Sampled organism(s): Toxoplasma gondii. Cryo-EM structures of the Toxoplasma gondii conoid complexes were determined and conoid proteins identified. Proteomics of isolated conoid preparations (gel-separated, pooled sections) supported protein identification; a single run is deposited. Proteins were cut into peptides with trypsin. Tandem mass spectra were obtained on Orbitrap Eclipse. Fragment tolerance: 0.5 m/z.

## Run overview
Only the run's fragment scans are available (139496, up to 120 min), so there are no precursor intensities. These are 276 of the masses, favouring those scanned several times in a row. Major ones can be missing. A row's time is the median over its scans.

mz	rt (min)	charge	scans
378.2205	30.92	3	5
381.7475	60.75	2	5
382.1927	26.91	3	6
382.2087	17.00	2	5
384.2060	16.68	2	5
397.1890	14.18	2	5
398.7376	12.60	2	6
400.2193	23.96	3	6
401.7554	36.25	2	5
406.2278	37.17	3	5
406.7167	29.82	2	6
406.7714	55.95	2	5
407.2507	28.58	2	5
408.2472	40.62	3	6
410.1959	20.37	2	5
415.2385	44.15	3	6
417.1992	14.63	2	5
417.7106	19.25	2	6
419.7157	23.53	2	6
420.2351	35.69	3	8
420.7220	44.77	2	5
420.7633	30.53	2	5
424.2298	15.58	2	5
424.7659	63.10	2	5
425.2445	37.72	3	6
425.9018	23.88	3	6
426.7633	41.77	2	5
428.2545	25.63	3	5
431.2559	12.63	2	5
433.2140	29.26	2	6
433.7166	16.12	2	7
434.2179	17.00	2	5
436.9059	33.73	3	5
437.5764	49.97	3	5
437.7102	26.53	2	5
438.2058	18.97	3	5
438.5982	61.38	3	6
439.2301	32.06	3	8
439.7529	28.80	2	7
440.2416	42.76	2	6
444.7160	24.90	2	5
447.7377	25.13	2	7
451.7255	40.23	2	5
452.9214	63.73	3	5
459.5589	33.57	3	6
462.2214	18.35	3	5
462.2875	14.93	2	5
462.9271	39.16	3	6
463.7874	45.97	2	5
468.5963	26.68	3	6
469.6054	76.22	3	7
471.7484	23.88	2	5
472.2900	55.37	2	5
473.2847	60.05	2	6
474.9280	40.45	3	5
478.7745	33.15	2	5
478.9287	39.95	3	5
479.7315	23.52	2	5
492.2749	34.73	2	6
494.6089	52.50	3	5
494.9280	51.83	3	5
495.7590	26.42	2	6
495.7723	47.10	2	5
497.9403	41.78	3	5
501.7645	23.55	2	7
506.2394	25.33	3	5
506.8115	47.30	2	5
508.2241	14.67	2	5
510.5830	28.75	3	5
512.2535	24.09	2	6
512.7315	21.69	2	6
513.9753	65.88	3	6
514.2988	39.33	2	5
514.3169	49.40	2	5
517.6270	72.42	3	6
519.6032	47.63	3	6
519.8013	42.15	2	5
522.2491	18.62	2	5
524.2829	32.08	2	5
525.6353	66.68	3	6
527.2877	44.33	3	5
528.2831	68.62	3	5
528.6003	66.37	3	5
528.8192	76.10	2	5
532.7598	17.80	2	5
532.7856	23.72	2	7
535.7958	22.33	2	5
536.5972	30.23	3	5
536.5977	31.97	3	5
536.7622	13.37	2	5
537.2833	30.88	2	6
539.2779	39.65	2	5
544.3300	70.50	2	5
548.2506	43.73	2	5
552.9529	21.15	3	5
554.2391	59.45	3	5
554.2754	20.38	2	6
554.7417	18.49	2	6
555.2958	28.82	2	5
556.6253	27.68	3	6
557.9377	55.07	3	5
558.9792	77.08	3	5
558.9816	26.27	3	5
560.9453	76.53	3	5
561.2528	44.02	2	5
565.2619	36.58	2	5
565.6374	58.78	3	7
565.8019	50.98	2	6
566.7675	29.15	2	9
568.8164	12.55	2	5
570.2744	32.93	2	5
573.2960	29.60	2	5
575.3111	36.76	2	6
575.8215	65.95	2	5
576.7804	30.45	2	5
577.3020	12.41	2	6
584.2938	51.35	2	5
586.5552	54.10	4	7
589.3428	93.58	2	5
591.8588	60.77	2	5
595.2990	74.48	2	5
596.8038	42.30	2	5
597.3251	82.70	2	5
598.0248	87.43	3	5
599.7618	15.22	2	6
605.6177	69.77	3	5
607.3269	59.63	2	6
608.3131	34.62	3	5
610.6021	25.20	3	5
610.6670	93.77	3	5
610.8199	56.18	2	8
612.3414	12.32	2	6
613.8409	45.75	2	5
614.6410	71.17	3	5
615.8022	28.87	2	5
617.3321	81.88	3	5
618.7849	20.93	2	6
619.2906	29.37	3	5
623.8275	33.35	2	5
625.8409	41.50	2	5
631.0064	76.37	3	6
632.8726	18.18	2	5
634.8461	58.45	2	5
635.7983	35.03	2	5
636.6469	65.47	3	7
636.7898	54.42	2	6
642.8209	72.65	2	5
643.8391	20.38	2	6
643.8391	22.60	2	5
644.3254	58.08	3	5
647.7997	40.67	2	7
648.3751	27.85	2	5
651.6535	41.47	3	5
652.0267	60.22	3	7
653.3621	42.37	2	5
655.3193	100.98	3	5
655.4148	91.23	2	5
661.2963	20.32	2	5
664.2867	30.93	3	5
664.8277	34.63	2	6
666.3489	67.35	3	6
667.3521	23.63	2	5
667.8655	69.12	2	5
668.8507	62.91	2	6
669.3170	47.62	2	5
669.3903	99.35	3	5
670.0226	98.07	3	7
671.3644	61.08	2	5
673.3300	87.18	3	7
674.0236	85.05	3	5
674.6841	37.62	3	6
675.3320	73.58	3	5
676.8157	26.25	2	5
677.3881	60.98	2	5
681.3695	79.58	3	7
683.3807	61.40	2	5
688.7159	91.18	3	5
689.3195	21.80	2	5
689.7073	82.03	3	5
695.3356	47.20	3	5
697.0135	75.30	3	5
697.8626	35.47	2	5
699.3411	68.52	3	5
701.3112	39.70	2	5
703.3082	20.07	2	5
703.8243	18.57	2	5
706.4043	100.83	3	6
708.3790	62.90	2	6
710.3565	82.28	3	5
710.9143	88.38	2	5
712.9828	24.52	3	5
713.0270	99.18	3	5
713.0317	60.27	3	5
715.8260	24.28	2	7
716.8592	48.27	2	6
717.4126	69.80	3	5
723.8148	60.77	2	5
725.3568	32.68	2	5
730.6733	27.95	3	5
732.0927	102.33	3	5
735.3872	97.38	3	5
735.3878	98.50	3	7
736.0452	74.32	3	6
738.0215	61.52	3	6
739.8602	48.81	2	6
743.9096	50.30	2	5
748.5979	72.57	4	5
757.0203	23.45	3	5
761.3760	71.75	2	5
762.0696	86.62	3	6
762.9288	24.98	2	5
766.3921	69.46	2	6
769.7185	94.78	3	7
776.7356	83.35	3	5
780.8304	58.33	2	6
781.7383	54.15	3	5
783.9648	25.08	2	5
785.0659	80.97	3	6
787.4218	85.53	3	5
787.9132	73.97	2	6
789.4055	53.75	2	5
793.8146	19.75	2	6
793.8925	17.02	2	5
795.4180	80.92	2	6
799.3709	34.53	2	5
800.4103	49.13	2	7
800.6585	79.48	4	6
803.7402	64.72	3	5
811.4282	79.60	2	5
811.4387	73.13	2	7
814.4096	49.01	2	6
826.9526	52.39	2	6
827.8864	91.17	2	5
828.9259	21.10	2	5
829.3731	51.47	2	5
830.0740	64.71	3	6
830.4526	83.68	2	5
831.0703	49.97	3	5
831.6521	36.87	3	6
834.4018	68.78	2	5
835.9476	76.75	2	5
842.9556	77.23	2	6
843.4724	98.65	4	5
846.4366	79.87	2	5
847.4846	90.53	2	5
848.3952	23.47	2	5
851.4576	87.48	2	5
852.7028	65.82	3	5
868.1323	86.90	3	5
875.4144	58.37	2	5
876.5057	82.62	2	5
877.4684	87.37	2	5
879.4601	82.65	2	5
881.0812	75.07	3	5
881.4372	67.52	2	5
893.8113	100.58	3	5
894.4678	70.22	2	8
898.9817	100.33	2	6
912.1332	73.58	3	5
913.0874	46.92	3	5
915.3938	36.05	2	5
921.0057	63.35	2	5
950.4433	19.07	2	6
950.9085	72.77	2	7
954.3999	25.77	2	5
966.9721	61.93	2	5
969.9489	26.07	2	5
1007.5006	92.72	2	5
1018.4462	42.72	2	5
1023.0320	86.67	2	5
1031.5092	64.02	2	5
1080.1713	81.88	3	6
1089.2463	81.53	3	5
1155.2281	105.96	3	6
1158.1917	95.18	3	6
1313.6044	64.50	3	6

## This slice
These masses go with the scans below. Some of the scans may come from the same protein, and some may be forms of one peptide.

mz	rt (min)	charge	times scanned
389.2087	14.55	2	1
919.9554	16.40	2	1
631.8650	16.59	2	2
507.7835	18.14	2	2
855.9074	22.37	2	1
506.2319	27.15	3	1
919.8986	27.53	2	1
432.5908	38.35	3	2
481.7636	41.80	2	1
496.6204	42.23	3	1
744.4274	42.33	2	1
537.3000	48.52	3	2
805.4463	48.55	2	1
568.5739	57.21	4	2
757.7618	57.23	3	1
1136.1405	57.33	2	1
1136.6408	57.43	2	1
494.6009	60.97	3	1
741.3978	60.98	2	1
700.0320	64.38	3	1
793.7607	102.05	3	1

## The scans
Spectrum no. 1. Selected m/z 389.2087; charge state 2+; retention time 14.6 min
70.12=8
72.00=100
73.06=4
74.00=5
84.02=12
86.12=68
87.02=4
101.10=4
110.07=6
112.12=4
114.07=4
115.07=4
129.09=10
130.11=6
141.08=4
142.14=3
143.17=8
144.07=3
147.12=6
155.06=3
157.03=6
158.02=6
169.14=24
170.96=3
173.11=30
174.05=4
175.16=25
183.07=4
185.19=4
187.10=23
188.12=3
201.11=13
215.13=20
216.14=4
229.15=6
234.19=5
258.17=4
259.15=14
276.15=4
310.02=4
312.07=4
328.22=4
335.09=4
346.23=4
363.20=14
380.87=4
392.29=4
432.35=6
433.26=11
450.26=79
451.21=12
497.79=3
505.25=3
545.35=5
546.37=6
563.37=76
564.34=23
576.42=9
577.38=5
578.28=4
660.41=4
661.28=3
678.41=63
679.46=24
Identified fragments: y1 = 175.16, y2 = 276.15, y3 = 363.20, y4 = 450.26, y5 = 563.37, y6 = 678.41, b2 = 215.13, b3 = 328.22, y2-H2O = 258.17, y2-NH3 = 259.15, y3-NH3 = 346.23, y4-H2O = 432.35, y4-NH3 = 433.26, y5-H2O = 545.35, y5-NH3 = 546.37, y6-H2O = 660.41, a2 = 187.10, imm(L/I) = 86.12, y4 M+1 = 451.21, y5 M+1 = 564.34, y6 M+1 = 679.46
Possible peptides: {"VDISSTR": "99%"}
Protein: PH domain-containing protein (TGME49_202120, S8GEJ5)

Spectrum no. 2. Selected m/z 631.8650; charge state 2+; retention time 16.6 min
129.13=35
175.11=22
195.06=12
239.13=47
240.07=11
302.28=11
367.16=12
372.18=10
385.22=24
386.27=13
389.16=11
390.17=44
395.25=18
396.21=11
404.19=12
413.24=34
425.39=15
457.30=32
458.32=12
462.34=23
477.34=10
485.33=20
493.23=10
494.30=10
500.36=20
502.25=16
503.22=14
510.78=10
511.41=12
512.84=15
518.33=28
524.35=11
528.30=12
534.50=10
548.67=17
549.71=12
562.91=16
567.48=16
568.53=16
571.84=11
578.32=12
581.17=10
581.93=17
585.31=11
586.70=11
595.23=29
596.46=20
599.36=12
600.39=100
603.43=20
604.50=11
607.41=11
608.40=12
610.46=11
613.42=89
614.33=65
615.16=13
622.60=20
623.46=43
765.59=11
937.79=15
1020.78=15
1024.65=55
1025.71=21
Identified fragments: y4 = 390.17, y9(2+) = 462.34, y10 = 1020.78, y10(2+) = 510.78, b4 = 477.34, y1-H2O = 129.13, y4-H2O = 372.18
Possible peptides: {"KNPHLLIGEGGK": "75%"}
Protein: Zn-finger, RING domain containing protein (TGME49_278490, A0A125YVE3), if the peptide is right

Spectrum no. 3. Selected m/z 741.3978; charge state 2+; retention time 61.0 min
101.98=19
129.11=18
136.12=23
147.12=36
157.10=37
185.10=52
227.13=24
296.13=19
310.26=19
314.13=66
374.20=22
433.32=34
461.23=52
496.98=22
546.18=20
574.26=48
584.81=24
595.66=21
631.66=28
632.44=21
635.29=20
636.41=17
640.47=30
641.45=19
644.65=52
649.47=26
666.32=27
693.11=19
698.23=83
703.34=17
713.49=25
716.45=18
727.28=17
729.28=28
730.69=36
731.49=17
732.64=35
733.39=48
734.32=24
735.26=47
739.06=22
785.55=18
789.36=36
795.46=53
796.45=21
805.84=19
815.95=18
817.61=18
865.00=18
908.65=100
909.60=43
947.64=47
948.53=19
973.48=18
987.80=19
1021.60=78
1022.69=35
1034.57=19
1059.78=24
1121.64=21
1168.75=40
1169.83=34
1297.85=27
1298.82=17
Identified fragments: y1 = 147.12, y2 = 310.26, y5 = 666.32, y6 = 795.46, y7 = 908.65, y8 = 1021.60, y9 = 1168.75, y9(2+) = 584.81, y10 = 1297.85, y10(2+) = 649.47, y11(2+) = 698.23, b2 = 185.10, b3 = 314.13, b4 = 461.23, b5 = 574.26, y1-H2O = 129.11, b3-H2O = 296.13, a2 = 157.10, parent-H2O(2+) = 732.64, imm(Y) = 136.12, y6 M+1 = 796.45, y7 M+1 = 909.60, y8 M+1 = 1022.69, y9 M+1 = 1169.83, y10 M+1 = 1298.82
Possible peptides: {"SPEFIIEKDLYK": "99%"}
Protein: PH domain-containing protein (TGME49_202120, S8GEJ5)

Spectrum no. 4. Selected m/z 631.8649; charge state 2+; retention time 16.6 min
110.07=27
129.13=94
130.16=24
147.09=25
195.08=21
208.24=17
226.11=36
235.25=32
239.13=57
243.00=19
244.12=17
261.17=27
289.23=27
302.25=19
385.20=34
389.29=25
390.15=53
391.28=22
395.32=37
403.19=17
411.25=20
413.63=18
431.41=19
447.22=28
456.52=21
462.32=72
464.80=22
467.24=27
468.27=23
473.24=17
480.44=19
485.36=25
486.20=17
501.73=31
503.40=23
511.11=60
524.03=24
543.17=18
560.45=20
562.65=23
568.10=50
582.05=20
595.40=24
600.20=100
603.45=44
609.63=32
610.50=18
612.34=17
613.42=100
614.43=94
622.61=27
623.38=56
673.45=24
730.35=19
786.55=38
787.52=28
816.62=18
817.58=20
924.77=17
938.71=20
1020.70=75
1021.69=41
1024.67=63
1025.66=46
Identified fragments: y1 = 147.09, y3 = 261.17, y4 = 390.15, y5 = 447.22, y6 = 560.45, y7 = 673.45, y8 = 786.55, y9(2+) = 462.32, y10 = 1020.70, y10(2+) = 511.11, y11(2+) = 568.10, b7 = 816.62, y1-H2O = 129.13, b2-NH3 = 226.11, imm(H) = 110.07, y10 M+1 = 1021.69
Possible peptides: {"KNPHLLIGEGGK": "99%"}
Protein: Zn-finger, RING domain containing protein (TGME49_278490, A0A125YVE3)

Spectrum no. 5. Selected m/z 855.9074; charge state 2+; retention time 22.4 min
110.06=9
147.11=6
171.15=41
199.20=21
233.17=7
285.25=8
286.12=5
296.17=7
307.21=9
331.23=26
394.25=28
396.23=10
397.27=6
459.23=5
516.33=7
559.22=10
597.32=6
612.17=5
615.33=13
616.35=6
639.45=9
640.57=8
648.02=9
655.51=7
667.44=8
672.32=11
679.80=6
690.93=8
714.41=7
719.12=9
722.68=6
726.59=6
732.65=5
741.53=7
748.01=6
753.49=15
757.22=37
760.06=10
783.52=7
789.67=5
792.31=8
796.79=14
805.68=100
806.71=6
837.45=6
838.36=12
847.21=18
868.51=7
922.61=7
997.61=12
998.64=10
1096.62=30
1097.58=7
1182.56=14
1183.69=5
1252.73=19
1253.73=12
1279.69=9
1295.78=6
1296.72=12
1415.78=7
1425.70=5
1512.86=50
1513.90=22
Identified fragments: y1 = 147.11, y3 = 331.23, y7 = 639.45, y8 = 753.49, y9 = 868.51, y10 = 997.61, y11 = 1096.62, y13 = 1252.73, y14 = 1415.78, y15 = 1512.86, y15(2+) = 757.22, y16(2+) = 805.68, b2 = 199.20, b3 = 296.17, b4 = 459.23, b5 = 516.33, b6 = 615.33, b7 = 714.41, b14(2+) = 690.93, y15-H2O(2+) = 748.01, b6-H2O = 597.32, a2 = 171.15, parent-H2O(2+) = 847.21, imm(H) = 110.06, b6 M+1 = 616.35, y10 M+1 = 998.64, y11 M+1 = 1097.58, y13 M+1 = 1253.73, y15 M+1 = 1513.90
Possible peptides: {"TPPYGVVEDNGGGHPSK": "99%"}
Protein: Tgc002 (Q5SGD9)

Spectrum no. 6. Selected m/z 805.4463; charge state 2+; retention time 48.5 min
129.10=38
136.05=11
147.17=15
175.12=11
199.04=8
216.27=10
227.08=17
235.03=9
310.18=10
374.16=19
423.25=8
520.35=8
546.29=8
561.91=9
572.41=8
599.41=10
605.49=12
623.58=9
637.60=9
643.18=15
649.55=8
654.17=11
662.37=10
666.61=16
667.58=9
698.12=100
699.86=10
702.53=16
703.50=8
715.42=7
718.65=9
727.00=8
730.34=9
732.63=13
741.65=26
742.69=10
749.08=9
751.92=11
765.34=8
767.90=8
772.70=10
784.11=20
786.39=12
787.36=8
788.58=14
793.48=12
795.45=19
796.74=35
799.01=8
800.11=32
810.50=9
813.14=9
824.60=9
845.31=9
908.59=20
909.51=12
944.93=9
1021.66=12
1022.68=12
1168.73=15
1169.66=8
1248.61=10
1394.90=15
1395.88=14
Compared with scan 3, this peptide measures about 128.10 Da heavier. The peaks in common include that scan's y1, y2, y6, y7, y8, y9 and y11(2+). Moved by the same mass: scan 3's b5 to 702.53 (b6 here).
Identified fragments: y1 = 147.17, y2 = 310.18, y3 = 423.25, y6 = 795.45, y7 = 908.59, y8 = 1021.66, y9 = 1168.73, y11 = 1394.90, y11(2+) = 698.12, y12(2+) = 741.65, b2 = 216.27, b6 = 702.53, y1-H2O = 129.10, y4-H2O = 520.35, b5-NH3 = 572.41, b12(2+) or y12-H2O(2+) = 732.63, parent-H2O(2+) = 796.74, imm(Y) = 136.05, b6 M+1 = 703.50, y7 M+1 = 909.51, y11 M+1 = 1395.88
Possible peptides: {"KSPEFIIEKDLYK": "99%"}
Protein: PH domain-containing protein (TGME49_202120, S8GEJ5)

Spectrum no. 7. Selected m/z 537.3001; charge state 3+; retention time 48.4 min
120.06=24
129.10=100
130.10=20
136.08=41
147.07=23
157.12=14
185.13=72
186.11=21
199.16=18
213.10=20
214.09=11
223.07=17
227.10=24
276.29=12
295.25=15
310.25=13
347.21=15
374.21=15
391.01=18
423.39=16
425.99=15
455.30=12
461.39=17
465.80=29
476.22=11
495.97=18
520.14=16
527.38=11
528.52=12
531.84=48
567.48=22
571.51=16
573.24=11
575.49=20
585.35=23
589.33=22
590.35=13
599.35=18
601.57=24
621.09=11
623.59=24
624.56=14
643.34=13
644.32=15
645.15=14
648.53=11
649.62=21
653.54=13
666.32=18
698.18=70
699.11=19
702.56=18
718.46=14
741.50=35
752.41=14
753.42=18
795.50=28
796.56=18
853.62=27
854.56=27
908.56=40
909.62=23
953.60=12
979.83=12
Same neutral mass as scan 6, at another charge and at about the same time. The peaks in common include scan 6's b6, y1, y2, y3, y6, y7, y11(2+) and y12(2+).
Identified fragments: y1 = 147.07, y2 = 310.25, y3 = 423.39, y5 = 666.32, y6 = 795.50, y7 = 908.56, y10(2+) = 649.62, y11(2+) = 698.18, y12(2+) = 741.50, b3(2+) = 157.12, b5 = 589.33, b6 = 702.56, y1-H2O = 129.10, b2-NH3 = 199.16, b3-H2O or b5(2+) = 295.25, imm(F) = 120.06, imm(Y) = 136.08, y6 M+1 = 796.56, y7 M+1 = 909.62
Possible peptides: {"KSPEFIIEKDLYK": "99%"}
Protein: PH domain-containing protein (TGME49_202120, S8GEJ5)

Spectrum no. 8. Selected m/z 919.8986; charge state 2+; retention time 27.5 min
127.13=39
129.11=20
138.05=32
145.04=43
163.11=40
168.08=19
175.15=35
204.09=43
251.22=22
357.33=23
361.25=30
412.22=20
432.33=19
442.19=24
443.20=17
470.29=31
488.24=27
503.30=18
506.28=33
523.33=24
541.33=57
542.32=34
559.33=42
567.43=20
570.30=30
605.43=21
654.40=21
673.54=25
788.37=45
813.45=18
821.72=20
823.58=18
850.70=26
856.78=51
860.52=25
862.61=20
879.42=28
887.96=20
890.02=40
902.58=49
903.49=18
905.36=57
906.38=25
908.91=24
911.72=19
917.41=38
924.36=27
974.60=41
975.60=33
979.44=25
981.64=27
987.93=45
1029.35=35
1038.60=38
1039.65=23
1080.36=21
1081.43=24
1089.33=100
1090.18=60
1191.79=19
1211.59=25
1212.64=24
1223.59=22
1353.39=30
Identified fragments: y4 = 570.30, y8 = 924.36, y9 = 981.64, y10 = 1038.60, y12 = 1223.59, b2 = 129.11, b13-H2O = 1081.43, parent-NH3(2+) = 911.72, y10 M+1 = 1039.65
Possible peptides: {"AGDGSLDNAGGPSAVM[Oxidation]EM[Oxidation]K": "90%"}
Protein: AMP-binding enzyme domain-containing protein (TGME49_310080, A0A125YRV0)

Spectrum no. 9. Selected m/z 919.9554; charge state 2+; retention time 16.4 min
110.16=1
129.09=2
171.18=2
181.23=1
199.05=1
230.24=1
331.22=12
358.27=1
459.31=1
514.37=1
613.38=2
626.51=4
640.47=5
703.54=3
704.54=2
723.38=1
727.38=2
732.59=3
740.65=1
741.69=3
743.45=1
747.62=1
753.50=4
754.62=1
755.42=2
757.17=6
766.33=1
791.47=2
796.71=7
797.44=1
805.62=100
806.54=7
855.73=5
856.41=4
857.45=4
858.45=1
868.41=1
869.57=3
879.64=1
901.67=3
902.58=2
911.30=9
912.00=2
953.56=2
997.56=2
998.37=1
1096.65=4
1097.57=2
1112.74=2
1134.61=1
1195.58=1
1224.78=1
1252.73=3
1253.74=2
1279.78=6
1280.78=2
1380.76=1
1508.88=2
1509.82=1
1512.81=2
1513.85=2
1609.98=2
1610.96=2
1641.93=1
Compared with scan 5, the neutral mass is about 128.10 Da heavier. Recurring here: scan 5's y3, y8, y10, y11, y13, y15, y15(2+) and y16(2+).
Identified fragments: y3 = 331.22, y8 = 753.50, y10 = 997.56, y11 = 1096.65, y13 = 1252.73, y15 = 1512.81, y15(2+) = 757.17, y16 = 1609.98, y16(2+) = 805.62, b15 = 1508.88, y16-H2O(2+) = 796.71, b6-H2O = 626.51, parent-H2O(2+) = 911.30, imm(H) = 110.16, y8 M+1 = 754.62, y10 M+1 = 998.37, y11 M+1 = 1097.57, y13 M+1 = 1253.74, b15 M+1 = 1509.82, y15 M+1 = 1513.85, y16 M+1 = 1610.96
Possible peptides: {"KTPPYGVVEDNGGGHPSK": "99%"}
Protein: Tgc002 (Q5SGD9)

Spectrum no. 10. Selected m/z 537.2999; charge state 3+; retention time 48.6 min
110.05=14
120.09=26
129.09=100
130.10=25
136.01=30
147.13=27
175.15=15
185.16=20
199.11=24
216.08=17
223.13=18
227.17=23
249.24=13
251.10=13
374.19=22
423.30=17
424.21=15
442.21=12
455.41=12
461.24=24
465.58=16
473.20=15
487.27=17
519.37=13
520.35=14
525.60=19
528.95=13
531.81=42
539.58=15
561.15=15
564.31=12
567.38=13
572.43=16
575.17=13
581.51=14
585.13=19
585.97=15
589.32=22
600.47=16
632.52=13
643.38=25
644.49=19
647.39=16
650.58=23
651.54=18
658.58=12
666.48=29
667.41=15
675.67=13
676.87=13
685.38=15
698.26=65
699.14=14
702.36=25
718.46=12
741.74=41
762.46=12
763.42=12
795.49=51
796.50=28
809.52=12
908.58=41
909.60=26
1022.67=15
Same neutral mass as scan 6, in a different charge state and at about the same time. Recurring here: scan 6's b2, b6, y1, y3, y6, y7, y11(2+) and y12(2+).
Identified fragments: y1 = 147.13, y3 = 423.30, y5 = 666.48, y6 = 795.49, y7 = 908.58, y9(2+) = 585.13, y11(2+) = 698.26, y12(2+) = 741.74, b2 = 216.08, b4 = 442.21, b5 = 589.32, b6 = 702.36, y1-H2O = 129.09, y4-H2O = 520.35, b2-NH3 = 199.11, imm(F) = 120.09, imm(Y) = 136.01, y5 M+1 = 667.41, y6 M+1 = 796.50, y7 M+1 = 909.60
Possible peptides: {"KSPEFIIEKDLYK": "99%"}
Protein: PH domain-containing protein (TGME49_202120, S8GEJ5)

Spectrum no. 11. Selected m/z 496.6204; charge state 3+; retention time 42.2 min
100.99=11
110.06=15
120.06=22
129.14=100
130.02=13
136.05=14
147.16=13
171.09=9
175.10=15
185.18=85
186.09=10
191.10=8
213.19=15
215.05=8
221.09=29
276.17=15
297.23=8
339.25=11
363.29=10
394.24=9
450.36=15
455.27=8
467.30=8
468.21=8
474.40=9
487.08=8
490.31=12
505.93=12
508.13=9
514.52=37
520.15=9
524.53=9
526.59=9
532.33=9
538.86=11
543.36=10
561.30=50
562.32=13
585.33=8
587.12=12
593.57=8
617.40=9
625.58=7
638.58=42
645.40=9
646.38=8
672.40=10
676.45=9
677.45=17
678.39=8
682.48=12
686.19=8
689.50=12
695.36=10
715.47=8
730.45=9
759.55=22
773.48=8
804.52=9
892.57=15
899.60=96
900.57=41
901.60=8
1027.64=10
Identified fragments: y1 = 147.16, y2 = 276.17, y3 = 363.29, y5 = 561.30, y6 = 689.50, y8 = 899.60, y8(2+) = 450.36, y9 = 1027.64, y9(2+) = 514.52, y11(2+) = 638.58, b2 = 213.19, y1-H2O = 129.14, y5-H2O = 543.36, y6-NH3 = 672.40, b8-H2O(2+) = 455.27, a2 = 185.18, imm(F) = 120.06, y5 M+1 = 562.32, y8 M+1 = 900.57
Possible peptides: {"VITFKPLQPTSEK": "99%"}
Protein: PH domain-containing protein (TGME49_202120, S8GEJ5)

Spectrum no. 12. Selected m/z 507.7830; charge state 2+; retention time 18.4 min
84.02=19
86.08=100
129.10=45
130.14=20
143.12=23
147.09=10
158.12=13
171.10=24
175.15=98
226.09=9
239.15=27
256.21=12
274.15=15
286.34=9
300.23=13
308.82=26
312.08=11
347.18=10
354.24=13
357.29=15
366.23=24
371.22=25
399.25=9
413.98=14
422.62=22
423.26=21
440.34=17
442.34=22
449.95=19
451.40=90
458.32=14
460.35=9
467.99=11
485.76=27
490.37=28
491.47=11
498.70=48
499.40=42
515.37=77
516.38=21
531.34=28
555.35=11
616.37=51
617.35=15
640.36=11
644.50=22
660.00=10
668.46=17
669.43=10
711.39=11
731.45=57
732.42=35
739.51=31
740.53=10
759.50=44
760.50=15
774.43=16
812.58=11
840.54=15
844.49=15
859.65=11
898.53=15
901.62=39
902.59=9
Identified fragments: y1 = 175.15, y4 = 515.37, y5 = 616.37, y5(2+) = 308.82, y6 = 731.45, y6(2+) = 366.23, y7 = 844.49, y8 = 901.62, y8(2+) = 451.40, b2 = 171.10, b4 = 399.25, b8 = 840.54, y1-NH3 = 158.12, a2 = 143.12, a3 = 256.21, parent-H2O(2+) = 498.70, y4 M+1 = 516.38, y5 M+1 = 617.35, y6 M+1 = 732.42, y8 M+1 = 902.59
Possible peptides: {"LGLDTPKDR": "90%"}
Protein: PH domain-containing protein (TGME49_202120, S8GEJ5)

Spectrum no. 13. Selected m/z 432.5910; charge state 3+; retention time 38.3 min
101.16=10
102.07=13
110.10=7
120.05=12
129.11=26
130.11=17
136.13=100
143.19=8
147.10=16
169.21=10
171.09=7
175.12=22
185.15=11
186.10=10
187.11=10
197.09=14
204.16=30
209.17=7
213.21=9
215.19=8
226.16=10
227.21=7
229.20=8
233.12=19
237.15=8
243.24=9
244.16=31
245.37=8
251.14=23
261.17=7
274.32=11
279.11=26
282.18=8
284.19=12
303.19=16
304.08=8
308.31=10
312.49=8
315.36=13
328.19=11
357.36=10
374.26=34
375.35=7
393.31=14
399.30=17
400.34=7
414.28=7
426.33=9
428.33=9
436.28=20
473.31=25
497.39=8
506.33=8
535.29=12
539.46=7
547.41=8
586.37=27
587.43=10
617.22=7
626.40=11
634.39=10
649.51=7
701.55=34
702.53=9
Identified fragments: y1 = 147.10, y2 = 244.16, y3 = 315.36, y4 = 428.33, b2 = 226.16, b4 = 426.33, b5 = 497.39, b6 = 626.40, y1-H2O = 129.11, y5-H2O = 539.46, b2-NH3 = 209.17, a1 = 101.16
Possible peptides: {"KPTVAELELAPK": "99%"}
Protein: Zn-finger, RING domain containing protein (TGME49_278490, A0A125YVE3)

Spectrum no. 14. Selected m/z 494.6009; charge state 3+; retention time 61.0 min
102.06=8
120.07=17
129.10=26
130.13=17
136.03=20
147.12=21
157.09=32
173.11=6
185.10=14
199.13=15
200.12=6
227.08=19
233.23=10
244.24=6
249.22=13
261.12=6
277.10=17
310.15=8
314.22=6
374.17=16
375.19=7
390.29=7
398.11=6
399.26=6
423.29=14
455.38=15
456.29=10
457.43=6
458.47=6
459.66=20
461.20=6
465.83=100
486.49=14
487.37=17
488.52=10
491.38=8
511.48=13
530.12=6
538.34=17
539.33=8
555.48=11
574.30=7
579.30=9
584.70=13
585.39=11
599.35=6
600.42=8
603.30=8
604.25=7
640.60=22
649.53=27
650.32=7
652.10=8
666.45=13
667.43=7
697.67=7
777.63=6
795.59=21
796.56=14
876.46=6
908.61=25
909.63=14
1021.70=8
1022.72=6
Same neutral mass as scan 3, in a different charge state and at about the same time. Shared peaks include scan 3's b5, y1, y2, y5, y6, y7, y8 and y10(2+).
Identified fragments: y1 = 147.12, y2 = 310.15, y3 = 423.29, y4 = 538.34, y5 = 666.45, y6 = 795.59, y7 = 908.61, y8 = 1021.70, y8(2+) = 511.48, y10(2+) = 649.53, y11(3+) = 465.83, b2 = 185.10, b3 = 314.22, b4 = 461.20, b5 = 574.30, y1-H2O = 129.10, a2 = 157.09, imm(F) = 120.07, imm(Y) = 136.03, y4 M+1 = 539.33, y5 M+1 = 667.43, y6 M+1 = 796.56, y7 M+1 = 909.63, y8 M+1 = 1022.72
Possible peptides: {"SPEFIIEKDLYK": "99%"}
Protein: PH domain-containing protein (TGME49_202120, S8GEJ5)

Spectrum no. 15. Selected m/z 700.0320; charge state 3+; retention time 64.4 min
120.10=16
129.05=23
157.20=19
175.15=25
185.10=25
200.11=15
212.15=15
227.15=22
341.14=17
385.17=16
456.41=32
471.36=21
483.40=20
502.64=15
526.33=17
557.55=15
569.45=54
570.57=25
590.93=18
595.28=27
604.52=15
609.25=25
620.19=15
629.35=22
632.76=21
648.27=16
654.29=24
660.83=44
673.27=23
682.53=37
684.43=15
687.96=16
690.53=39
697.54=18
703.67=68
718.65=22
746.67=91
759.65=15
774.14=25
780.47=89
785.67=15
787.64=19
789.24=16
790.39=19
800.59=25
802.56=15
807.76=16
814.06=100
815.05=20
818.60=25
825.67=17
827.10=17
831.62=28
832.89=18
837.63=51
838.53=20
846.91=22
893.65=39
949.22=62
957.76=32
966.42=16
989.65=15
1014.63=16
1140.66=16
Identified fragments: y1 = 175.15, y5 = 595.28, y7 = 837.63, y8(2+) = 483.40, y13(2+) = 800.59, y15(2+) = 893.65, y16(2+) = 957.76, b2 = 185.10, b9(2+) = 502.64, b12(2+) = 687.96, y7 M+1 = 838.53
Possible peptides: {"LAQGEYLQTEKLESIYGR": "98%"}
Protein: AMP-binding enzyme domain-containing protein (TGME49_310080, A0A125YRV0)

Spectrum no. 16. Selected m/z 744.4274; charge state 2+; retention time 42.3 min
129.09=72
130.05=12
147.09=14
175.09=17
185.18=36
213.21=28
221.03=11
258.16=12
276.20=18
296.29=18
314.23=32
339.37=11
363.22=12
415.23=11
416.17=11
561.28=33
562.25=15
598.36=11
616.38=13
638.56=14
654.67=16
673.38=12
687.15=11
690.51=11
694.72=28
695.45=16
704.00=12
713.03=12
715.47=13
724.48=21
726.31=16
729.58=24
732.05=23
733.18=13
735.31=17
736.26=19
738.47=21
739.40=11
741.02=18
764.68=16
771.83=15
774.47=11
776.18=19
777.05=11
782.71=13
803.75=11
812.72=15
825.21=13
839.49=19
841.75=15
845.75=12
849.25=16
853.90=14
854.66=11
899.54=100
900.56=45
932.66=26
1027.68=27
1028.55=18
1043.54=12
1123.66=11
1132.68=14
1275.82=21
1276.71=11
Same neutral mass as scan 11, in a different charge state and at about the same time. The peaks in common include that scan's b2, y1, y2, y3, y5, y8, y9 and y11(2+).
Identified fragments: y1 = 147.09, y2 = 276.20, y3 = 363.22, y5 = 561.28, y8 = 899.54, y9 = 1027.68, y11 = 1275.82, y11(2+) = 638.56, b2 = 213.21, b3 = 314.23, y1-H2O = 129.09, y2-H2O = 258.16, b3-H2O = 296.29, a2 = 185.18, y5 M+1 = 562.25, y8 M+1 = 900.56, y9 M+1 = 1028.55, y11 M+1 = 1276.71
Possible peptides: {"VITFKPLQPTSEK": "99%"}
Protein: PH domain-containing protein (TGME49_202120, S8GEJ5)

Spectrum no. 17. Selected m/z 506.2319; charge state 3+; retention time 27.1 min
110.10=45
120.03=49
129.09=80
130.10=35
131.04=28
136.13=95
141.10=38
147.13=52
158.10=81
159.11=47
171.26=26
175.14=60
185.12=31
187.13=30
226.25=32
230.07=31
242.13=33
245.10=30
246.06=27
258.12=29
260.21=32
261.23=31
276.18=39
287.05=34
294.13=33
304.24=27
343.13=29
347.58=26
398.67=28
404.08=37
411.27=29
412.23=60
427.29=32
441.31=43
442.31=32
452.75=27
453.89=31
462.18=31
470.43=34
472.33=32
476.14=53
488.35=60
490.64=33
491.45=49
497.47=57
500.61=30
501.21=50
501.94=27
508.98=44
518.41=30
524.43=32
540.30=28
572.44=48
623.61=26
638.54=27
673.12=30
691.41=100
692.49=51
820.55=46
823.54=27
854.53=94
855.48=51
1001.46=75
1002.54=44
Identified fragments: y1 = 175.14, y2 = 304.24, y3 = 441.31, y5 = 691.41, y6 = 854.53, y7 = 1001.46, y7(2+) = 501.21, y9(2+) = 572.44, y10(3+) = 411.27, a2 = 158.10, parent-H2O(3+) = 500.61, imm(H) = 110.10, imm(F) = 120.03, imm(Y) = 136.13, y5 M+1 = 692.49, y6 M+1 = 855.48, y7 M+1 = 1002.54
Possible peptides: {"NATSAAFYSYHER": "99%"}
Protein: Zn-finger, RING domain containing protein (TGME49_278490, A0A125YVE3)

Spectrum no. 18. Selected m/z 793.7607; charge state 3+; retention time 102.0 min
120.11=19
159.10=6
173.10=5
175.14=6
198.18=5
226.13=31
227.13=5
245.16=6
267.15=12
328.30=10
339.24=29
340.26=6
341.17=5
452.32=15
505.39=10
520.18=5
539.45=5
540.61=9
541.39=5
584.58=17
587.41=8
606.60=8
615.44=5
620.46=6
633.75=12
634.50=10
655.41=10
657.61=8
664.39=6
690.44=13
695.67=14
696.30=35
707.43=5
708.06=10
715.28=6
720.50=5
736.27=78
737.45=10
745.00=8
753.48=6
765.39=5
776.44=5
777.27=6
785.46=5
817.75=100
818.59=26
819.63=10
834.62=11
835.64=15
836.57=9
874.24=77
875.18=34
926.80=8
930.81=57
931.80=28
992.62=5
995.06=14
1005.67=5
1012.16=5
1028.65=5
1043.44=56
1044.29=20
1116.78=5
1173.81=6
Identified fragments: y1 = 175.14, y6 = 655.41, y6(2+) = 328.30, y10(2+) = 505.39, y11(2+) = 540.61, y12(2+) = 584.58, y13(2+) = 633.75, y14(2+) = 707.43, y15(2+) = 736.27, y16(2+) = 817.75, y17(2+) = 874.24, y18(2+) = 930.81, y20(2+) = 1043.44, y21(2+) = 1116.78, y21(3+) = 745.00, b4 = 520.18, y7-NH3 = 753.48, y10-NH3 = 992.62, a2 = 267.15, imm(F) = 120.11
Possible peptides: {"FFPQIIYGFVSAPAADLRGPGR": "99%"}
Protein: PH domain-containing protein (TGME49_202120, S8GEJ5)

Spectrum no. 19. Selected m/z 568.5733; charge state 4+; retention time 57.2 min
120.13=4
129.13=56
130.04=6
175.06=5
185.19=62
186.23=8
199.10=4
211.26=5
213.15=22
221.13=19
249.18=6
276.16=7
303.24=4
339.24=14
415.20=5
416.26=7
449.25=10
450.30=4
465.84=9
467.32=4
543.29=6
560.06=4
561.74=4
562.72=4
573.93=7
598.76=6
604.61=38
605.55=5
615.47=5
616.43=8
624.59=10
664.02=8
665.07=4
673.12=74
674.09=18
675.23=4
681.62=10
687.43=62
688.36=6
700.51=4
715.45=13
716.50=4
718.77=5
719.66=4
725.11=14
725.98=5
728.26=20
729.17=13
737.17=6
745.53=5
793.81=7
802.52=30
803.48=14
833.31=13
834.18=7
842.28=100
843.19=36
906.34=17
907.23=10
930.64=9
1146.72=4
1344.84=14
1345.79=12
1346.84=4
Compared with scan 16, the neutral mass is about 783.42 Da heavier. The peaks in common include that scan's b2. Shifted by that mass: scan 16's y1 to 930.64 (y8 here), y3 to 1146.72 (y10 here), y5 to 1344.84 (y12 here).
Identified fragments: y1 = 175.06, y2 = 303.24, y3 = 416.26, y5 = 616.43, y6 = 745.53, y7 = 802.52, y8 = 930.64, y8(2+) = 465.84, y10 = 1146.72, y10(2+) = 573.93, y11(2+) = 624.59, y12 = 1344.84, y12(2+) = 673.12, y12(3+) = 449.25, y13(2+) = 737.17, y14(2+) = 793.81, y15(2+) = 842.28, y16(2+) = 906.34, y16(3+) = 604.61, y18(3+) = 687.43, y19(3+) = 725.11, b2 = 213.15, y11-H2O(2+) = 615.47, y12-H2O(2+) = 664.02, a2 = 185.19, y15-H2O(2+) or y15-NH3(2+) = 833.31, imm(F) = 120.13, y7 M+1 = 803.48, y12 M+1 = 1345.79
Possible peptides: {"VITFKPLQPTSEKGESLIQR": "99%"}
Protein: PH domain-containing protein (TGME49_202120, S8GEJ5)

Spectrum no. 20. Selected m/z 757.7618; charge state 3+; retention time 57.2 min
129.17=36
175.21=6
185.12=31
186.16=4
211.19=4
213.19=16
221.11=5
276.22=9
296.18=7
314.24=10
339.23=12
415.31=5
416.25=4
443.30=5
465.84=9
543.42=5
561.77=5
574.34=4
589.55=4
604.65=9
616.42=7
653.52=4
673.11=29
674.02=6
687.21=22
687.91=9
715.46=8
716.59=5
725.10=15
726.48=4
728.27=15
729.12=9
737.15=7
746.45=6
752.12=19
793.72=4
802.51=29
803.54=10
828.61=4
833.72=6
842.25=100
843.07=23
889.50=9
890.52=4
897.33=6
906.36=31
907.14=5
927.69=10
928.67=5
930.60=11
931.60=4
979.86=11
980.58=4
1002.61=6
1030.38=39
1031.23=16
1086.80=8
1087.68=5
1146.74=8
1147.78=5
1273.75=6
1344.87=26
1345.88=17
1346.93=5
Same neutral mass as scan 19, at another charge and at about the same time. Recurring here: that scan's y12(2+), y13(2+), y14(2+), y15(2+), y16(2+), y16(3+), y18(3+) and y19(3+).
Identified fragments: y1 = 175.21, y5 = 616.42, y7 = 802.51, y8 = 930.60, y8(2+) = 465.84, y10 = 1146.74, y12 = 1344.87, y12(2+) = 673.11, y13(2+) = 737.15, y14(2+) = 793.72, y15(2+) = 842.25, y16(2+) = 906.36, y16(3+) = 604.65, y17(2+) = 979.86, y18(2+) = 1030.38, y18(3+) = 687.21, y19(2+) = 1086.80, y19(3+) = 725.10, b2 = 213.19, b3 = 314.24, b5 = 589.55, b8 = 927.69, b15(2+) = 828.61, b3-H2O = 296.18, b4-H2O = 443.30, b13-H2O(2+) = 726.48, a2 = 185.12, parent-H2O(3+) = 752.12, y7 M+1 = 803.54, y8 M+1 = 931.60, y10 M+1 = 1147.78, y12 M+1 = 1345.88
Possible peptides: {"VITFKPLQPTSEKGESLIQR": "99%"}
Protein: PH domain-containing protein (TGME49_202120, S8GEJ5)

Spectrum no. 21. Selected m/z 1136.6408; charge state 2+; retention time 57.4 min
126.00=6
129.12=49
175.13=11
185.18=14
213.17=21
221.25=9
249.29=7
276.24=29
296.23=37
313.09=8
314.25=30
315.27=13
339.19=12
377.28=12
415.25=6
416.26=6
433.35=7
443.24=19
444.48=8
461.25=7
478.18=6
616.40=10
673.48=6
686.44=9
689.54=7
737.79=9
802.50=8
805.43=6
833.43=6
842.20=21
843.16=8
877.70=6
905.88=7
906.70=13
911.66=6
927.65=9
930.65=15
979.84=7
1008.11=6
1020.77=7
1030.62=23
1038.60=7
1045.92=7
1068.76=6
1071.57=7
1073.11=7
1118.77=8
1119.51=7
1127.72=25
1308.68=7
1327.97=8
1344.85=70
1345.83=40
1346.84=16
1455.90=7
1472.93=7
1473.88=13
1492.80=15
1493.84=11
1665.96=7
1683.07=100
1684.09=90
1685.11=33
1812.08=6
Identified fragments: y1 = 175.13, y3 = 416.26, y5 = 616.40, y7 = 802.50, y8 = 930.65, y12 = 1344.85, y13 = 1472.93, y15 = 1683.07, y15(2+) = 842.20, y17(2+) = 979.84, b2 = 213.17, b3 = 314.25, b4 = 461.25, b6 = 686.44, b8 = 927.65, y13-NH3 = 1455.90, y15-NH3 = 1665.96, b3-H2O = 296.23, b4-H2O = 443.24, a2 = 185.18, a4 = 433.35, y12 M+1 = 1345.83, y15 M+1 = 1684.09
Possible peptides: {"VITFKPLQPTSEKGESLIQR with an M+1 precursor": "98%"}
Protein: PH domain-containing protein (TGME49_202120, S8GEJ5)

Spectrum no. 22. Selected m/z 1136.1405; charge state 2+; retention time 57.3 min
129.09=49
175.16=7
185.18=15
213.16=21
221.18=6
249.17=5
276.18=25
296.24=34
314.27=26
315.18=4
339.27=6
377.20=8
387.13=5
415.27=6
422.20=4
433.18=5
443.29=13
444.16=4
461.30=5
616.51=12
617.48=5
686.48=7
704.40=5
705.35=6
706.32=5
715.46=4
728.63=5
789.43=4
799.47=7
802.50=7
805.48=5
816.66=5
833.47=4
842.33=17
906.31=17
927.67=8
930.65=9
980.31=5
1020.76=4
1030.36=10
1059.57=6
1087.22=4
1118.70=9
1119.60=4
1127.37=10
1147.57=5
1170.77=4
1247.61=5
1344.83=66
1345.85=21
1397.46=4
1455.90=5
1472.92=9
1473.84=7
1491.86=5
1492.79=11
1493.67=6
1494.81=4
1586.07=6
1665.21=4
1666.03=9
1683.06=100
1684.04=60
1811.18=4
The same neutral mass as scan 19, in a different charge state and at about the same time. Recurring here: that scan's b2, y1, y5, y7, y8, y12, y15(2+) and y16(2+).
Identified fragments: y1 = 175.16, y5 = 616.51, y7 = 802.50, y8 = 930.65, y9 = 1059.57, y12 = 1344.83, y13 = 1472.92, y14 = 1586.07, y15 = 1683.06, y15(2+) = 842.33, y16 = 1811.18, y16(2+) = 906.31, y18(2+) = 1030.36, b2 = 213.16, b3 = 314.27, b4 = 461.30, b6 = 686.48, b7 = 799.47, b8 = 927.67, y13-NH3 = 1455.90, y15-NH3 = 1666.03, b3-H2O = 296.24, b4-H2O = 443.29, a2 = 185.18, parent-H2O(2+) = 1127.37, b4-H2O M+1 = 444.16, y5 M+1 = 617.48, y12 M+1 = 1345.85, y13 M+1 = 1473.84, y15 M+1 = 1684.04
Possible peptides: {"VITFKPLQPTSEKGESLIQR": "99%"}
Protein: PH domain-containing protein (TGME49_202120, S8GEJ5)

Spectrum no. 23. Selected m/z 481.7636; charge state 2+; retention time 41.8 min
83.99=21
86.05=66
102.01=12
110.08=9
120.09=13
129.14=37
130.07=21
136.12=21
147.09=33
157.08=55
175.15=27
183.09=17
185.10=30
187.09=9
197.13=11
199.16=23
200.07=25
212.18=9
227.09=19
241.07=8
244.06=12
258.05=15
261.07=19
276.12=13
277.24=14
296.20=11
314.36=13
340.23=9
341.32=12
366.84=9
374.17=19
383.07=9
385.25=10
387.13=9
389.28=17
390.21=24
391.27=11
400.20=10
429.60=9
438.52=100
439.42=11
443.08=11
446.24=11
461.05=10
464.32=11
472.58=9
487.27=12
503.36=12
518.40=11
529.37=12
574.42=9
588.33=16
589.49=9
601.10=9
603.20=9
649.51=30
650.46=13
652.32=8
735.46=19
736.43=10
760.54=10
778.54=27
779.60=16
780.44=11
Against scan 14, this peptide measures about 519.27 Da lighter. Recurring here: that scan's b2, b3, b5 and y1. Shifted by that mass: that scan's y6 to 276.12 (y2 here), y7 to 389.28 (y3 here).
Identified fragments: y1 = 147.09, y2 = 276.12, y3 = 389.28, y5 = 649.51, y6 = 778.54, y7(2+) = 438.52, b2 = 185.10, b3 = 314.36, b5 = 574.42, y1-H2O = 129.14, b3-H2O = 296.20, a2 = 157.08, imm(L/I) = 86.05, imm(F) = 120.09, y5 M+1 = 650.46, y6 M+1 = 779.60
Possible peptides: {"SPEFIIEK": "99%"}
Protein: PH domain-containing protein (TGME49_202120, S8GEJ5)

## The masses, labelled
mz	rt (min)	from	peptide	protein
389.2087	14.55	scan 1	VDISSTR	PH domain-containing protein (S8GEJ5)
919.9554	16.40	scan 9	KTPPYGVVEDNGGGHPSK	Tgc002 (Q5SGD9)
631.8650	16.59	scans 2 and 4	KNPHLLIGEGGK	Zn-finger, RING domain containing protein (A0A125YVE3)
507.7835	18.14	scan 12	LGLDTPKDR	PH domain-containing protein (S8GEJ5)
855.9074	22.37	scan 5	TPPYGVVEDNGGGHPSK	Tgc002 (Q5SGD9)
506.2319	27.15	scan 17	NATSAAFYSYHER	Zn-finger, RING domain containing protein (A0A125YVE3)
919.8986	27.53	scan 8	AGDGSLDNAGGPSAVM[Oxidation]EM[Oxidation]K	AMP-binding enzyme domain-containing protein (A0A125YRV0)
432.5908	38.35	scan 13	KPTVAELELAPK	Zn-finger, RING domain containing protein (A0A125YVE3)
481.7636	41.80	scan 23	SPEFIIEK	PH domain-containing protein (S8GEJ5)
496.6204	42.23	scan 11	VITFKPLQPTSEK	PH domain-containing protein (S8GEJ5)
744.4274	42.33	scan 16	VITFKPLQPTSEK	PH domain-containing protein (S8GEJ5)
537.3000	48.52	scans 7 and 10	KSPEFIIEKDLYK	PH domain-containing protein (S8GEJ5)
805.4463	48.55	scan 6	KSPEFIIEKDLYK	PH domain-containing protein (S8GEJ5)
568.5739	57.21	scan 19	VITFKPLQPTSEKGESLIQR	PH domain-containing protein (S8GEJ5)
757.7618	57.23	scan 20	VITFKPLQPTSEKGESLIQR	PH domain-containing protein (S8GEJ5)
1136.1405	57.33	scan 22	VITFKPLQPTSEKGESLIQR	PH domain-containing protein (S8GEJ5)
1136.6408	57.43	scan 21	VITFKPLQPTSEKGESLIQR with an M+1 precursor	PH domain-containing protein (S8GEJ5)
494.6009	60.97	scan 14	SPEFIIEKDLYK	PH domain-containing protein (S8GEJ5)
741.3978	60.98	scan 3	SPEFIIEKDLYK	PH domain-containing protein (S8GEJ5)
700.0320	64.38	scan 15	LAQGEYLQTEKLESIYGR	AMP-binding enzyme domain-containing protein (A0A125YRV0)
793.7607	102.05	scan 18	FFPQIIYGFVSAPAADLRGPGR	PH domain-containing protein (S8GEJ5)

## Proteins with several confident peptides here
- Scans 1, 3, 6, 7, 10, 11, 12, 14, 16, 18, 19, 20, 21, 22 and 23: 8 peptides of PH domain-containing protein (TGME49_202120, S8GEJ5). These scans cover residues 1193-1232, 1265-1286 and 1291-1299 of its 1322 residues.
- Scans 4, 13 and 17: 3 peptides of Zn-finger, RING domain containing protein (TGME49_278490, A0A125YVE3). These scans cover residues 8-20 and 128-151 of its 289 residues. Scan 2 may belong here too.
- Scans 5 and 9: 2 peptides of Tgc002 (Q5SGD9). These scans cover residues 38-55 of its 168 residues.
- Scans 8 and 15: 2 peptides of AMP-binding enzyme domain-containing protein (TGME49_310080, A0A125YRV0). These scans cover residues 536-554 and 643-660 of its 789 residues.